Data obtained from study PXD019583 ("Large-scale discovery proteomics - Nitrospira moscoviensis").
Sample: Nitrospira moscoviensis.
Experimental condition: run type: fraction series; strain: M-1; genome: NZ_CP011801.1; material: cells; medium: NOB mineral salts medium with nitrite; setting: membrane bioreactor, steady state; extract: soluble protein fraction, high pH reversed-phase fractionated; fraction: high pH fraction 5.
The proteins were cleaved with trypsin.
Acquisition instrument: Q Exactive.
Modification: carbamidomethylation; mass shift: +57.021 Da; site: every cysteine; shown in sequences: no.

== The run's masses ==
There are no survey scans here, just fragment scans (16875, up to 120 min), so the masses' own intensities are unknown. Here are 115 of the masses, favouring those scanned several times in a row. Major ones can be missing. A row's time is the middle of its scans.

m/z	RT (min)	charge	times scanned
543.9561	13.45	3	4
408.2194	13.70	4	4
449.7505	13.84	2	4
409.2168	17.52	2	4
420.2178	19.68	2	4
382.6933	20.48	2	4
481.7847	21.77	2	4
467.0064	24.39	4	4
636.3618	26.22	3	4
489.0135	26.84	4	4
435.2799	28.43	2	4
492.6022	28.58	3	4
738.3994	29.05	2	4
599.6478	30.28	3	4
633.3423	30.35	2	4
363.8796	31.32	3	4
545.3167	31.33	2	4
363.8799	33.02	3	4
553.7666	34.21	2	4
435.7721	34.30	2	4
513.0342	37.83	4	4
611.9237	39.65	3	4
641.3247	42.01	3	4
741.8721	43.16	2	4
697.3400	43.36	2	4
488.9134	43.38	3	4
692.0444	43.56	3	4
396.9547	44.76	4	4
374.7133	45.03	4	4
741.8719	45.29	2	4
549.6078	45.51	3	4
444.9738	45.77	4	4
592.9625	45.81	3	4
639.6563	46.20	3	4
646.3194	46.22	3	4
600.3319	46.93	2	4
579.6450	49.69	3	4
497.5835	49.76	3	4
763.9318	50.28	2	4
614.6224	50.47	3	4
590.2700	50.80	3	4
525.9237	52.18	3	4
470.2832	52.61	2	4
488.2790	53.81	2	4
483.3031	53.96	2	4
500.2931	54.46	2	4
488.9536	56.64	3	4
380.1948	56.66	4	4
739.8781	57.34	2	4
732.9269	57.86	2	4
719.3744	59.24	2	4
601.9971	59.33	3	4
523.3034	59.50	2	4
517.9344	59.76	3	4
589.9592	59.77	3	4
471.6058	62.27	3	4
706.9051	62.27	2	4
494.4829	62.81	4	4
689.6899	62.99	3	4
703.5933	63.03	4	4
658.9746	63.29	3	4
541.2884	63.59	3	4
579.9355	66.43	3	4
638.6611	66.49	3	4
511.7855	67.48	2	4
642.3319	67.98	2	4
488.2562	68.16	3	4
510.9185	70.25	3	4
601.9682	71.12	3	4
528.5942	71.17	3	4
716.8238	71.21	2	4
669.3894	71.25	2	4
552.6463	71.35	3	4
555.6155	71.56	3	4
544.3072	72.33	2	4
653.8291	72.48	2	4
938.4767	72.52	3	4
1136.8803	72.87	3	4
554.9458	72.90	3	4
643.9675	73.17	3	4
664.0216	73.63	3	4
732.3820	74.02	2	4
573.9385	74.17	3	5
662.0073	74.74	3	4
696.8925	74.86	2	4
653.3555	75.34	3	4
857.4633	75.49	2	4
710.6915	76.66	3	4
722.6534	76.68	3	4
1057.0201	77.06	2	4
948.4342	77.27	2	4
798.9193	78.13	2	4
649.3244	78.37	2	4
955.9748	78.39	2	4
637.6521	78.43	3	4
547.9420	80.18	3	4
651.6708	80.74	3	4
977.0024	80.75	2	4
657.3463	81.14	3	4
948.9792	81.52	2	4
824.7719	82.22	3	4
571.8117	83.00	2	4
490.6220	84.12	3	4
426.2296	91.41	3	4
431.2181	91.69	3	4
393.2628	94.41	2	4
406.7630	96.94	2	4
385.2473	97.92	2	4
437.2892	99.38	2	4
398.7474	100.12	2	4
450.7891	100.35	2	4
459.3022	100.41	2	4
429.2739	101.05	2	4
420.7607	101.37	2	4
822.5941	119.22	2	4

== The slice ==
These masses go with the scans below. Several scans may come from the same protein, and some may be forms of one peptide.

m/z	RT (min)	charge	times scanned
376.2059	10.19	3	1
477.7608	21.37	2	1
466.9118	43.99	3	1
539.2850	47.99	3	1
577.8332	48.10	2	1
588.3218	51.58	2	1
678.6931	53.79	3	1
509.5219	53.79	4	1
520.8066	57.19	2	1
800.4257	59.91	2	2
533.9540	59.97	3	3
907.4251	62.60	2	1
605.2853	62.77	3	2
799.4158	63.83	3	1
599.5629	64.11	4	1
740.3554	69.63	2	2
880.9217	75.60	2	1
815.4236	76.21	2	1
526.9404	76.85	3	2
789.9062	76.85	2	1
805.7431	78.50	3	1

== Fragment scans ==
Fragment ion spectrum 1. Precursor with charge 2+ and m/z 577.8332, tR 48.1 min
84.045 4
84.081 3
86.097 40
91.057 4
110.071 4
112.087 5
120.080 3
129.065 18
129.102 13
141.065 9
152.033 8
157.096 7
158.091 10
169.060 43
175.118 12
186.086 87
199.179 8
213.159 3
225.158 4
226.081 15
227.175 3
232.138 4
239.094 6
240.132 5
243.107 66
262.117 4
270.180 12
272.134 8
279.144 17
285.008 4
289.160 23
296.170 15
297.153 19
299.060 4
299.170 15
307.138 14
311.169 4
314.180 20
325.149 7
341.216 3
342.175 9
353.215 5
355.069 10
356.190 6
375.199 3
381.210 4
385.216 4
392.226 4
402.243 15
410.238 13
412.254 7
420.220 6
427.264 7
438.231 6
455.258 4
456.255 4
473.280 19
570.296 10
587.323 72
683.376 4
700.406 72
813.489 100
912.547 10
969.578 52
Possible sequences:
1. GQGVLINAIGGR (99%)
Peak annotations: immonium Q-NH3 (84.045), immonium L/I (86.097), immonium R-NH3 (112.087), internal-GV-CO (129.102), internal-GV (157.096), a2 (158.091), b2-NH3 (169.060), y1 (175.118), b2 (186.086), internal-LI-CO (199.179), internal-VL (213.159), b3-NH3 (226.081), internal-LI (227.175), y2 (232.138), b3 (243.107), internal-GVL (270.180), y3-NH3 (272.134), y3 (289.160), internal-INA (299.170), a4 (314.180), b4-NH3 (325.149), internal-LIN (341.216), b4 (342.175), internal-NAIG (356.190), y4-NH3 (385.216), y4 (402.243), internal-LINA (412.254), a5 (427.264), b5-NH3 (438.231), b5 (455.258), y5-NH3 (456.255), y5 (473.280), y6-NH3 (570.296), y6 (587.323), y7-NH3 (683.376), y7 (700.406), y8 (813.489), y10 (969.578)

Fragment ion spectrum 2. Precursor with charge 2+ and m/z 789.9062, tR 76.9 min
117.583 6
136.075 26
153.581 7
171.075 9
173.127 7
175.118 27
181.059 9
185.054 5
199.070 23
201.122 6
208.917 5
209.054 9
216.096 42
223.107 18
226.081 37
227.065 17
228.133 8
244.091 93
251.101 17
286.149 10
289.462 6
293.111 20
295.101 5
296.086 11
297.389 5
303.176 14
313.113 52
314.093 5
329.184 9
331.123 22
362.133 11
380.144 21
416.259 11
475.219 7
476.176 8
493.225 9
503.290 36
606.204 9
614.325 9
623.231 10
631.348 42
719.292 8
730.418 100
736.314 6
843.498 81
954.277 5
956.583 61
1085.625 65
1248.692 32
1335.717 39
Possible sequences:
1. NESYELIVQSLQR (99%)
Peak annotations: immonium Y (136.075), internal-SL-CO (173.127), y1 (175.118), internal-SL (201.122), a2 (216.096), internal-SY-CO (223.107), b2-H2O (226.081), b2-NH3 (227.065), internal-VQ (228.133), b2 (244.091), internal-SY (251.101), y2-NH3 (286.149), internal-YE (293.111), y2 (303.176), b3-H2O (313.113), b3-NH3 (314.093), b3 (331.123), internal-ESY-H2O (362.133), internal-ESY (380.144), y3 (416.259), b4-H2O (476.176), internal-SYEL (493.225), y4 (503.290), b5-NH3 (606.204), y5-NH3 (614.325), b5 (623.231), y5 (631.348), y6 (730.418), b6 (736.314), y7 (843.498), y8 (956.583), y9 (1085.625), y10 (1248.692), y11 (1335.717)

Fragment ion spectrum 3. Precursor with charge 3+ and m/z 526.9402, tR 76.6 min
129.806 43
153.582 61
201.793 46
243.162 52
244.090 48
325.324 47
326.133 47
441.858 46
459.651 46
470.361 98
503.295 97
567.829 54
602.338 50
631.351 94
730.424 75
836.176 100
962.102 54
The same neutral mass as scan 2, in a different charge state and at about the same time. The peaks in common include scan 2's b2, y4, y5 and y6.
Possible sequences:
1. NESYELIVQSLQR (90%)
Peak annotations: b2 (244.090), y4 (503.295), y5 (631.351), y6 (730.424)

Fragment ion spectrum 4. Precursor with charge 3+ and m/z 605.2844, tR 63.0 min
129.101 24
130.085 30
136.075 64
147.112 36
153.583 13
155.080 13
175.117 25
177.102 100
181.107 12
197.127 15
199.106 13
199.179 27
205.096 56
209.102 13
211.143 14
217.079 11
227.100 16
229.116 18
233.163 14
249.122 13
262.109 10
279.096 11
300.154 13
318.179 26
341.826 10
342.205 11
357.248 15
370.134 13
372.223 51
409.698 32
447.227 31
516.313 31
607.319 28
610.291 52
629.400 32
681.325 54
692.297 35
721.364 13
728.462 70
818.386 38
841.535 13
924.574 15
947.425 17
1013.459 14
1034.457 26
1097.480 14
Possible sequences:
1. GFLIDAYSEHAYGGTGR (99%)
Peak annotations: immonium Y (136.075), y1 (175.117), a2 (177.102), internal-HA-CO (181.107), b2 (205.096), internal-HA (209.102), internal-SE (217.079), internal-ID (229.116), internal-IDA (300.154), b3 (318.179), y8 2+ (409.698), y5 (447.227), y6 (610.291), y7 (681.325), y13 2+ (692.297), y8 (818.386), y9 (947.425), y10 (1034.457)

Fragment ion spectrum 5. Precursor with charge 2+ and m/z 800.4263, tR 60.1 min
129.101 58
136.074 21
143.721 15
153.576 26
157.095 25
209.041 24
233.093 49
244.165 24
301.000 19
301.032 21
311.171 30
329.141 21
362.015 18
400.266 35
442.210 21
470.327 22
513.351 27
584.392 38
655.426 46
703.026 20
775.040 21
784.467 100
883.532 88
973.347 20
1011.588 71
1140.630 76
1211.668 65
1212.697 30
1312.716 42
Possible sequences:
1. GVMTAEQVEAAIRPK (99%)
Peak annotations: a2 (129.101), b2 (157.095), internal-MT (233.093), y2 (244.165), internal-AEQ (329.141), y3 (400.266), b5-H2O (442.210), y4 (513.351), y5 (584.392), y6 (655.426), y7 (784.467), y8 (883.532), y9 (1011.588), y10 (1140.630), y11 (1211.668), y12 (1312.716)

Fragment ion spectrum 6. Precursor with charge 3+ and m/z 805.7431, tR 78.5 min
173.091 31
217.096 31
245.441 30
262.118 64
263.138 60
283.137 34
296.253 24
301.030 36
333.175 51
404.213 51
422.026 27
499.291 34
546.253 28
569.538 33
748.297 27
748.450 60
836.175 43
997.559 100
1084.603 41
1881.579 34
Possible sequences:
1. EASADGIVAAANFNSPGQVVIAGEK (60%)
Peak annotations: a2 (173.091), internal-PGQ (283.137), y3 (333.175), y4 (404.213), y10 2+ (499.291), y10 (997.559), y11 (1084.603)

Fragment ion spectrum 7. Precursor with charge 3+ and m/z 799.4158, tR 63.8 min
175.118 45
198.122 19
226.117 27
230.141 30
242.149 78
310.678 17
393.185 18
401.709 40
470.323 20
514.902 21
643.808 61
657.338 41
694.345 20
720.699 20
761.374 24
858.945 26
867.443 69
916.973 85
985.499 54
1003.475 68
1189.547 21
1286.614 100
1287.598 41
Possible sequences:
1. ISPQHVETNIVIFDVEDQRR as its M+1 isotope (90%)
Peak annotations: y1 (175.118), y3 2+ (230.141), y6 2+ (401.709), y14 2+ (867.443), y15 2+ (916.973), y16 2+ (985.499)

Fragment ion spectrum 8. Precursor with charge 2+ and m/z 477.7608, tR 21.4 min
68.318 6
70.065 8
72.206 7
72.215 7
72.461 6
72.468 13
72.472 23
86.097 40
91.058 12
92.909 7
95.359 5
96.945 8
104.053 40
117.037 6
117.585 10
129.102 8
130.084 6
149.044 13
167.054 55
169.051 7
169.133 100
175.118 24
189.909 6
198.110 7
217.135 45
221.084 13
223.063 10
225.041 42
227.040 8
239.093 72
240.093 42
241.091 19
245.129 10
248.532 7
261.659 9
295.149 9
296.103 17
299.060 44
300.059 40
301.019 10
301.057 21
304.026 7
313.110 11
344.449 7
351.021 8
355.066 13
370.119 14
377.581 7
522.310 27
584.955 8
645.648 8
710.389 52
Possible sequences:
1. LMSTPIHR (80%)
Peak annotations: immonium P (70.065), immonium L/I (86.097), immonium M (104.053), y1 (175.118), a2 (217.135), b2 (245.129), y4 2+ (261.659), y2-NH3 (295.149), y4 (522.310), y6 (710.389)

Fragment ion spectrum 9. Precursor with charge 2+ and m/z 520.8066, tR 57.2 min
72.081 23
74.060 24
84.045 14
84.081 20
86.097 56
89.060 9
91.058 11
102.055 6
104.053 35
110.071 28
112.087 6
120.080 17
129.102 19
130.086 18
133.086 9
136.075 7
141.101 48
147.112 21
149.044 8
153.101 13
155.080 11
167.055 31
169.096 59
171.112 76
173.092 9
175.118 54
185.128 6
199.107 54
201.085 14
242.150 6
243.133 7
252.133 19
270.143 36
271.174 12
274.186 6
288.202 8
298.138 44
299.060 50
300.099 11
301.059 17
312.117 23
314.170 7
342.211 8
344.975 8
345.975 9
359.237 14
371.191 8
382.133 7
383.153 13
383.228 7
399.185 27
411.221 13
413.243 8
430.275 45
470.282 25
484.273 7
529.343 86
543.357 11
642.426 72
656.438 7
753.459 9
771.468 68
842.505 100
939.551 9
Possible sequences:
1. TPAEIVAALR (99%)
Peak annotations: immonium V (72.081), a1 (74.060), immonium E-H2O (84.045), immonium L/I (86.097), immonium E (102.055), immonium R-NH3 (112.087), internal-PA-CO (141.101), internal-PA (169.096), a2 (171.112), internal-AE-CO (173.092), y1 (175.118), internal-AL (185.128), b2 (199.107), internal-AE (201.085), a3 (242.150), internal-EI (243.133), b3-H2O (252.133), b3 (270.143), y2-NH3 (271.174), y2 (288.202), internal-PAE (298.138), internal-AEI (314.170), y3-NH3 (342.211), y3 (359.237), a4 (371.191), b4 (399.185), internal-PAEI (411.221), y4 (430.275), y9 2+ (470.282), y5 (529.343), y6 (642.426), y7-H2O (753.459), y7 (771.468), y8 (842.505), y9 (939.551)

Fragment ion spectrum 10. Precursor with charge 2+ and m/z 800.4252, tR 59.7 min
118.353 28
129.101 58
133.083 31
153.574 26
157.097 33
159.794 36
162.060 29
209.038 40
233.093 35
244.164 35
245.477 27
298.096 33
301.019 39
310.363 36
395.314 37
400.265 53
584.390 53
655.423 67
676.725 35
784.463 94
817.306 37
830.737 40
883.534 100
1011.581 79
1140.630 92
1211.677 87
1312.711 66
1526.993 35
Same precursor as scan 5 and at about the same time. Recurring here: scan 5's y5, y6, y7, y8, y9, y10, y11 and y12.
Possible sequences:
1. GVMTAEQVEAAIRPK (99%)
Peak annotations: a2 (129.101), b2 (157.097), internal-MT (233.093), y2 (244.164), y3 (400.265), y5 (584.390), y6 (655.423), y7 (784.463), y8 (883.534), y9 (1011.581), y10 (1140.630), y11 (1211.677), y12 (1312.711)

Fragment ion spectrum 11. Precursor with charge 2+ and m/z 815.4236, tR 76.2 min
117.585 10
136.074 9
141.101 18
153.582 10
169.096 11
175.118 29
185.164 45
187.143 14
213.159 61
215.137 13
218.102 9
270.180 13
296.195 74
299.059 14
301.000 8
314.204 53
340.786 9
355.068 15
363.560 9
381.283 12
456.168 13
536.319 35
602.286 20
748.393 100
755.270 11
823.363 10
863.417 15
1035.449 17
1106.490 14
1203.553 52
Possible sequences:
1. VITLPAGDDPDTFIR (99%)
Peak annotations: internal-PA-CO (141.101), internal-PA (169.096), y1 (175.118), a2 (185.164), internal-IT-CO (187.143), b2 (213.159), internal-IT (215.137), b3-H2O (296.195), b3 (314.204), internal-PAGDD (456.168), y4 (536.319), y11 2+ (602.286), y6 (748.393), y7 (863.417), y9 (1035.449), y10 (1106.490), y11 (1203.553)

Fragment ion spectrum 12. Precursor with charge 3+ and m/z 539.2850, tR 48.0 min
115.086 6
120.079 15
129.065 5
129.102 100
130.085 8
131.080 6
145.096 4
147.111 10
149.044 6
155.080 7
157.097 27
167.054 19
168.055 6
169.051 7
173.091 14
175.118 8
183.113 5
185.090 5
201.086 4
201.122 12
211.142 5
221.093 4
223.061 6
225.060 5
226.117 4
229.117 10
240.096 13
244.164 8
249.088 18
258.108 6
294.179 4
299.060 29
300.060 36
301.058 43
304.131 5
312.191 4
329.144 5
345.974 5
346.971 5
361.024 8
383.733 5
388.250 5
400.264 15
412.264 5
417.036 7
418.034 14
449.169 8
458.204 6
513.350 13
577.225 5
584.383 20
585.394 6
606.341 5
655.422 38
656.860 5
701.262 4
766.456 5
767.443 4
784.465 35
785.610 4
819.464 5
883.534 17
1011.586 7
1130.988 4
Against scan 5, this peptide measures about 16.00 Da heavier. Shared peaks include that scan's y2, y3, y4, y5, y6, y7, y8 and y9.
Possible sequences:
1. GVM[+15.9949]TAEQVEAAIRPK (99%)
Peak annotations: a2 (129.102), y1-NH3 (130.085), internal-TA-CO (145.096), y1 (147.111), internal-TA-H2O (155.080), b2 (157.097), internal-TA (173.091), internal-AE (201.086), internal-VE-CO (201.122), internal-M[+15.9949]T-CO (221.093), internal-VE (229.117), internal-EQ-H2O (240.096), y2 (244.164), internal-M[+15.9949]T (249.088), internal-EQ (258.108), b3 (304.131), internal-AEQ (329.144), y7-H2O 2+ (383.733), y3 (400.264), internal-AAIR (412.264), internal-M[+15.9949]TAE (449.169), b5-H2O (458.204), y4 (513.350), y5 (584.383), y11 2+ (606.341), y6 (655.422), y12 2+ (656.860), y7-H2O (766.456), y7-NH3 (767.443), y7 (784.465), y8 (883.534), y9 (1011.586)

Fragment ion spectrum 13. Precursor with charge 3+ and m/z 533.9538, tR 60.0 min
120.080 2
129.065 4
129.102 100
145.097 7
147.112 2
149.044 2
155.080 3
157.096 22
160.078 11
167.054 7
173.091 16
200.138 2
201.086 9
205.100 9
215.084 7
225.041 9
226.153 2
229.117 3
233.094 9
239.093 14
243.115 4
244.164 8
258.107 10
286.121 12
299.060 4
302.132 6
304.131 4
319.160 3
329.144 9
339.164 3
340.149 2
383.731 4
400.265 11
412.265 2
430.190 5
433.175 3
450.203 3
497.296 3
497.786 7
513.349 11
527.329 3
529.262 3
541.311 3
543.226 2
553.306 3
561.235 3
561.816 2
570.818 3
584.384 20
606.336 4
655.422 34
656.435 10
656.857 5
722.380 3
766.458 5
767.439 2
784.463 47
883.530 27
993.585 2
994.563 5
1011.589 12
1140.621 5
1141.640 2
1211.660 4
The same neutral mass as scan 5, at another charge and at about the same time. Recurring here: that scan's y4, y5, y6, y7, y8, y9, y10 and y11.
Possible sequences:
1. GVMTAEQVEAAIRPK (99%)
Peak annotations: a2 (129.102), internal-TA-CO (145.097), y1 (147.112), internal-TA-H2O (155.080), b2 (157.096), internal-TA (173.091), internal-AE (201.086), internal-MT-CO (205.100), internal-MT-H2O (215.084), y2-H2O (226.153), internal-VE (229.117), internal-MT (233.094), y2 (244.164), internal-EQ (258.107), internal-MTA-H2O (286.121), internal-TAE (302.132), internal-MTA (304.131), internal-AEQ (329.144), y7-H2O 2+ (383.731), y3 (400.265), internal-AAIR (412.265), internal-TAEQ (430.190), internal-MTAE (433.175), y9-H2O 2+ (497.296), y9-NH3 2+ (497.786), y4 (513.349), y10-H2O 2+ (561.816), y10 2+ (570.818), y5 (584.384), y11 2+ (606.336), y6 (655.422), y12 2+ (656.857), y13 2+ (722.380), y7-H2O (766.458), y7-NH3 (767.439), y7 (784.463), y8 (883.530), y9-H2O (993.585), y9-NH3 (994.563), y9 (1011.589), y10 (1140.621), y11 (1211.660)

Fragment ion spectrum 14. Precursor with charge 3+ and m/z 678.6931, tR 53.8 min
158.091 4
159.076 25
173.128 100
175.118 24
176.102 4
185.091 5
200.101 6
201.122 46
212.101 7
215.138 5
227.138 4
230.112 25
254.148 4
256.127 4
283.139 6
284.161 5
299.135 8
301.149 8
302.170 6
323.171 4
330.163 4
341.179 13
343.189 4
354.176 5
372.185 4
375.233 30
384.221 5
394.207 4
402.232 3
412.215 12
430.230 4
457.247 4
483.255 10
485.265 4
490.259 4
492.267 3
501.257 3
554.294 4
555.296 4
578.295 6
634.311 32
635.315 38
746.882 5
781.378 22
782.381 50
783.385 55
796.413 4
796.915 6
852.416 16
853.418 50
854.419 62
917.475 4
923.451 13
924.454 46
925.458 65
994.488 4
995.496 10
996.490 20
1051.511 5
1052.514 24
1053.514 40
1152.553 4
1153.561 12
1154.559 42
Possible sequences:
1. SIEIVGITDRNPDAAGLHR (90%)
Peak annotations: y1-NH3 (158.091), a2 (173.128), y1 (175.118), b2 (201.122), a3 (302.170), b3 (330.163), y14 2+ (746.882), y15 2+ (796.413), y15 2+ isotope (796.915), y17 2+ (917.475)

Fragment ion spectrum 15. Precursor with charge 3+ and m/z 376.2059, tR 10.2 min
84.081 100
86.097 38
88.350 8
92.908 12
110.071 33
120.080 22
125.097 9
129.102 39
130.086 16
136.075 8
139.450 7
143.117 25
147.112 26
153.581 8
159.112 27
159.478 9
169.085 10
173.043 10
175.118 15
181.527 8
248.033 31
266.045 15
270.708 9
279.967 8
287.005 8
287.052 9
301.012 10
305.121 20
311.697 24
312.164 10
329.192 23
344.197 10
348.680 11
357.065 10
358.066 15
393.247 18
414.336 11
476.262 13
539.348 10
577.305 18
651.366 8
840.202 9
Possible sequences:
1. KVANHTFPGR (90%)
Peak annotations: immonium K-NH3 (84.081), immonium H (110.071), immonium F (120.080), y1 (175.118), y3-NH3 (312.164), y3 (329.192), y6-H2O 2+ (348.680), y4 (476.262), y5 (577.305), b6 (651.366)

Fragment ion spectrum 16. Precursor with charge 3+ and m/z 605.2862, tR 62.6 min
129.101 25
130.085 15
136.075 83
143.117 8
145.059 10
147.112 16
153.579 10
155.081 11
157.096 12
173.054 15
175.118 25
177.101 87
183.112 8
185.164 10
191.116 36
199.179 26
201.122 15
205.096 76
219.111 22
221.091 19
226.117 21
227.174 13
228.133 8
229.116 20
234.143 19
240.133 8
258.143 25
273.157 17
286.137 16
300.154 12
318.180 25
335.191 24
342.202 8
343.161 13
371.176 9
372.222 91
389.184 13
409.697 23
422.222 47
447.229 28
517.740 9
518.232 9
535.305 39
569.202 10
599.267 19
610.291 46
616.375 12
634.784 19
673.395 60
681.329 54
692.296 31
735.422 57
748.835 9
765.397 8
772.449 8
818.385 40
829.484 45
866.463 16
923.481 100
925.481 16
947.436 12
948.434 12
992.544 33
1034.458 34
The same precursor as scan 4 and at about the same time. Recurring here: that scan's y5, y6, y7, y8, y8 2+, y9, y10 and y13 2+.
Possible sequences:
1. GFLIDAYSEHAYGGTGR (99%)
Peak annotations: immonium Y (136.075), y1 (175.118), a2 (177.101), b2 (205.096), internal-IDA (300.154), b3 (318.180), internal-LID (342.202), y8 2+ (409.697), y5 (447.229), y10 2+ (517.740), y11 2+ (599.267), y6 (610.291), y12 2+ (634.784), y7 (681.329), y13 2+ (692.296), y14 2+ (748.835), y8 (818.385), y9 (947.436), y9 isotope (948.434), y10 (1034.458)

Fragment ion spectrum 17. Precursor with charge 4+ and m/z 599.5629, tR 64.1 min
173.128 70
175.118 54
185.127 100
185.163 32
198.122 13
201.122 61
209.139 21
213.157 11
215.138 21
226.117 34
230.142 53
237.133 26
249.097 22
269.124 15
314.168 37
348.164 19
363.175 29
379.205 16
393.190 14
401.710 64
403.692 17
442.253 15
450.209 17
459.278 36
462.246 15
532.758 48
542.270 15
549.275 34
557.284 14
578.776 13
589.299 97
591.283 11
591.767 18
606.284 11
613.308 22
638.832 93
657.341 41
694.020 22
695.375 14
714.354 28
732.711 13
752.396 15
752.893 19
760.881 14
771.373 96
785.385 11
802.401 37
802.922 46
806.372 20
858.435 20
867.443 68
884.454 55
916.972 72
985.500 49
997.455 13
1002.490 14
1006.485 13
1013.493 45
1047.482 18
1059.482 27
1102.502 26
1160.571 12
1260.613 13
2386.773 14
Possible sequences:
1. ISPQHVETNIVIFDVEDQRR (99%)
Peak annotations: a2 (173.128), y1 (175.118), internal-IV-CO (185.163), internal-PQ-CO (198.122), b2 (201.122), internal-HV-CO (209.139), internal-IV (213.157), internal-PQ (226.117), y3 2+ (230.142), internal-HV (237.133), internal-PQH (363.175), y6 2+ (401.710), y3-NH3 (442.253), internal-SPQH (450.209), y3 (459.278), internal-PQHV (462.246), y8 2+ (532.758), y9 2+ (589.299), internal-PQHVE (591.283), y10 2+ (638.832), y16 3+ (657.341), y11 2+ (695.375), y12 2+ (752.396), y12 2+ isotope (752.893), y6-NH3 (785.385), y13 2+ (802.922), y14-H2O 2+ (858.435), y14 2+ (867.443), y15 2+ (916.972), y16 2+ (985.500), b9 (1006.485), y8-NH3 (1047.482), y9-NH3 (1160.571)
Likely co-fragmented peptide: ALELGTAYGFR (2+), giving b2 (185.127), b3 (314.168), y3 (379.205), y4 (542.270), y5 (613.308), y6 (714.354), y7 (771.373), y8 (884.454)

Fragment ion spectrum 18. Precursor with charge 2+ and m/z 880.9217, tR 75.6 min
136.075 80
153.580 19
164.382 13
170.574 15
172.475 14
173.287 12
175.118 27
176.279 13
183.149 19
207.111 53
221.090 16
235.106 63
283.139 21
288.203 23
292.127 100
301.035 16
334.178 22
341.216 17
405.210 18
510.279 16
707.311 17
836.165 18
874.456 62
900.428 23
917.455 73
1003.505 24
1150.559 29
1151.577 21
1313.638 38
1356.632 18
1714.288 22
Possible sequences: unidentified

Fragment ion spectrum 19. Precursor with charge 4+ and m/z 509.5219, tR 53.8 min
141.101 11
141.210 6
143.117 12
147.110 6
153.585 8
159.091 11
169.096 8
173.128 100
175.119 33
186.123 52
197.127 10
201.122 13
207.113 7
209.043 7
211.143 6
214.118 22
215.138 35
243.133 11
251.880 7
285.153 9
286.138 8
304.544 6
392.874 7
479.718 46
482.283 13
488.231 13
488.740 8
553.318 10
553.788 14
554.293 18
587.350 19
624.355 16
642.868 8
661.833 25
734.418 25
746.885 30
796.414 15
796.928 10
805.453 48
Possible sequences:
1. SIEIVGITDRNPDAAGLHR as its M+1 isotope (99%)
Peak annotations: a2 (173.128), y1 (175.119), b2 (201.122), y4 (482.283), y5 (553.318), y10 2+ (553.788), y10 2+ isotope (554.293), y6 (624.355), y12 2+ (661.833), y14 2+ (746.885), y15 2+ (796.414)

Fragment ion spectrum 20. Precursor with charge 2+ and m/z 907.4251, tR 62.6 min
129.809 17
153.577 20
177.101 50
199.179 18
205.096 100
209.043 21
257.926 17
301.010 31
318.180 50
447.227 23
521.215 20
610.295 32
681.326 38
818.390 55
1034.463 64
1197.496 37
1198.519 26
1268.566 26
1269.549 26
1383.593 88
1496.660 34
Same neutral mass as scan 16, at another charge and at about the same time. Recurring here: scan 16's b2, b3, y5, y6, y7, y8 and y10.
Possible sequences:
1. GFLIDAYSEHAYGGTGR (99%)
Peak annotations: a2 (177.101), b2 (205.096), b3 (318.180), y5 (447.227), y6 (610.295), y7 (681.326), y8 (818.390), y10 (1034.463), y12 (1268.566), y13 (1383.593), y14 (1496.660)

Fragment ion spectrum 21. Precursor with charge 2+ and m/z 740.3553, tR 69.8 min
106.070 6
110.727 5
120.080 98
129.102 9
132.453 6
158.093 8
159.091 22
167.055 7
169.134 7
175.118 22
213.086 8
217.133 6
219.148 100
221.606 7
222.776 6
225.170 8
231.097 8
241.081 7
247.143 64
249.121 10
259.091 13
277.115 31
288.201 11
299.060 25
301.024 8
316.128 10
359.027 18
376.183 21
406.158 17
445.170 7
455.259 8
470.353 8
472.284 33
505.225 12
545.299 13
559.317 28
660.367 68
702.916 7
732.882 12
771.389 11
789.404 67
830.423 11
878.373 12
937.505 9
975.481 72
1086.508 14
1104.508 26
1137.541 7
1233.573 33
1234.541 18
Possible sequences:
1. VFEEWETSPLSR (99%)
Peak annotations: immonium F (120.080), y1-NH3 (158.093), immonium W (159.091), y1 (175.118), internal-ET-H2O (213.086), a2 (219.148), internal-ET (231.097), internal-EE-H2O (241.081), b2 (247.143), internal-FE-CO (249.121), internal-EE (259.091), internal-FE (277.115), internal-EW (316.128), b3 (376.183), internal-FEE (406.158), internal-EEW (445.170), y4-NH3 (455.259), y4 (472.284), b4 (505.225), y5 (559.317), y6 (660.367), y7-H2O (771.389), y7 (789.404), y8 (975.481), y9-H2O (1086.508), y10 (1233.573)

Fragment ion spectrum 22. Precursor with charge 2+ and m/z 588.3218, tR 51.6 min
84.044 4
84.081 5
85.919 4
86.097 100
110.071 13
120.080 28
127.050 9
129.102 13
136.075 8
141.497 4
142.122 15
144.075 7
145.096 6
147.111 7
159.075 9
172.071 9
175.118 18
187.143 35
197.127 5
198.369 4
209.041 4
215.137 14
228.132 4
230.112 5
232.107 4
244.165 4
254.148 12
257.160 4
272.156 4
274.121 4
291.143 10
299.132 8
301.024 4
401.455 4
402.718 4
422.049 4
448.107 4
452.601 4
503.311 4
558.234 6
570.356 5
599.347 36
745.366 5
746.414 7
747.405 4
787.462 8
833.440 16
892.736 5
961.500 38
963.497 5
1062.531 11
Possible sequences:
1. ITGASFPEVVR (99%)
Peak annotations: immonium E-H2O (84.044), immonium L/I (86.097), immonium F (120.080), internal-TG (159.075), y1 (175.118), a2 (187.143), b2-H2O (197.127), b2 (215.137), internal-TGA (230.112), a3 (244.165), b3-H2O (254.148), y2-NH3 (257.160), b3 (272.156), y5 (599.347), y6 (746.414), y7 (833.440), y9 (961.500), y10 (1062.531)

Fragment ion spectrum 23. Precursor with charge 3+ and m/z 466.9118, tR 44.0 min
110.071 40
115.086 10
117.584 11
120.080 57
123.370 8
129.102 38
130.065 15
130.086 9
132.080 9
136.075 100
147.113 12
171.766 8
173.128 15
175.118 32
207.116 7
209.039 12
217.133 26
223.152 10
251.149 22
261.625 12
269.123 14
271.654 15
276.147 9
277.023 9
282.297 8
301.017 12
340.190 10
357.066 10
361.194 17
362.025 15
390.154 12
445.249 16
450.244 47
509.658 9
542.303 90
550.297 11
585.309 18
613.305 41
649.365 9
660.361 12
Possible sequences:
1. HLQAYPFPGNVR (99%)
Peak annotations: immonium H (110.071), immonium F (120.080), immonium Y (136.075), y1 (175.118), a2 (223.152), b2 (251.149), internal-PGN (269.123), y5 2+ (271.654), b3-H2O (361.194), y4 (445.249), b4 (450.244), y5 (542.303), a5 (585.309), b5 (613.305)

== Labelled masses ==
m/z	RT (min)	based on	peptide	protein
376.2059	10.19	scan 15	KVANHTFPGR	Cytochrome c-552/4 domain-containing protein (A0A0K2GGD7)
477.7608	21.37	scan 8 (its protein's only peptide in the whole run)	LMSTPIHR (uncertain)	Transport permease protein (A0A0K2G7T0), if the peptide is right (rests on one peptide)
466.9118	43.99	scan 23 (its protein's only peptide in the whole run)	HLQAYPFPGNVR	hoxA (rests on one peptide)
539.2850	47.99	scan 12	GVM[+15.9949]TAEQVEAAIRPK	ltaA
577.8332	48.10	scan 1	GQGVLINAIGGR	ltaA
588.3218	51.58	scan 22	ITGASFPEVVR	dnaG
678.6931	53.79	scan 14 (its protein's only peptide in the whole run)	SIEIVGITDRNPDAAGLHR	histidine kinase (A0A0K2GHZ9) (rests on one peptide)
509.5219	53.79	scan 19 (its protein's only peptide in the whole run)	SIEIVGITDRNPDAAGLHR as its M+1 isotope	histidine kinase (A0A0K2GHZ9) (rests on one peptide)
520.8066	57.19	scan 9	TPAEIVAALR	ltaA
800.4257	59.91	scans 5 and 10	GVMTAEQVEAAIRPK	ltaA
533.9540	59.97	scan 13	GVMTAEQVEAAIRPK	ltaA
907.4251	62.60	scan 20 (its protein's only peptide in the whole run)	GFLIDAYSEHAYGGTGR	trpF (rests on one peptide)
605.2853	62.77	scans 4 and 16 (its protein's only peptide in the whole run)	GFLIDAYSEHAYGGTGR	trpF (rests on one peptide)
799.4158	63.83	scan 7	ISPQHVETNIVIFDVEDQRR as its M+1 isotope	ltaA
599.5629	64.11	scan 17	ISPQHVETNIVIFDVEDQRR	ltaA
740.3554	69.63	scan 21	VFEEWETSPLSR	Cytochrome c-552/4 domain-containing protein (A0A0K2GGD7)
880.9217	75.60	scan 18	not assigned	-
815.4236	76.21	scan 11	VITLPAGDDPDTFIR	dnaG
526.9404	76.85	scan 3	NESYELIVQSLQR	FlgO domain-containing protein (A0A0K2G9I6)
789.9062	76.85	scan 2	NESYELIVQSLQR	FlgO domain-containing protein (A0A0K2G9I6)
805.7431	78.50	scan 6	EASADGIVAAANFNSPGQVVIAGEK (uncertain)	fabD, if the peptide is right

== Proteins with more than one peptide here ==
- Scans 1, 5, 7, 9, 10, 12, 13 and 17: 4 peptides of L-allo-threonine aldolase (ltaA, A0A0K2GAZ3). These scans cover residues 108-122 and 274-315 of its 343 residues.
- Scans 11 and 22: 2 peptides of DNA primase (dnaG, A0A0K2G8I1). These scans cover residues 78-88 and 334-348 of its 606 residues.
- Scans 15 and 21: 2 peptides of Cytochrome c-552/4 domain-containing protein (NITMOv2_3614, A0A0K2GGD7). These scans cover residues 79-90 and 259-268 of its 432 residues.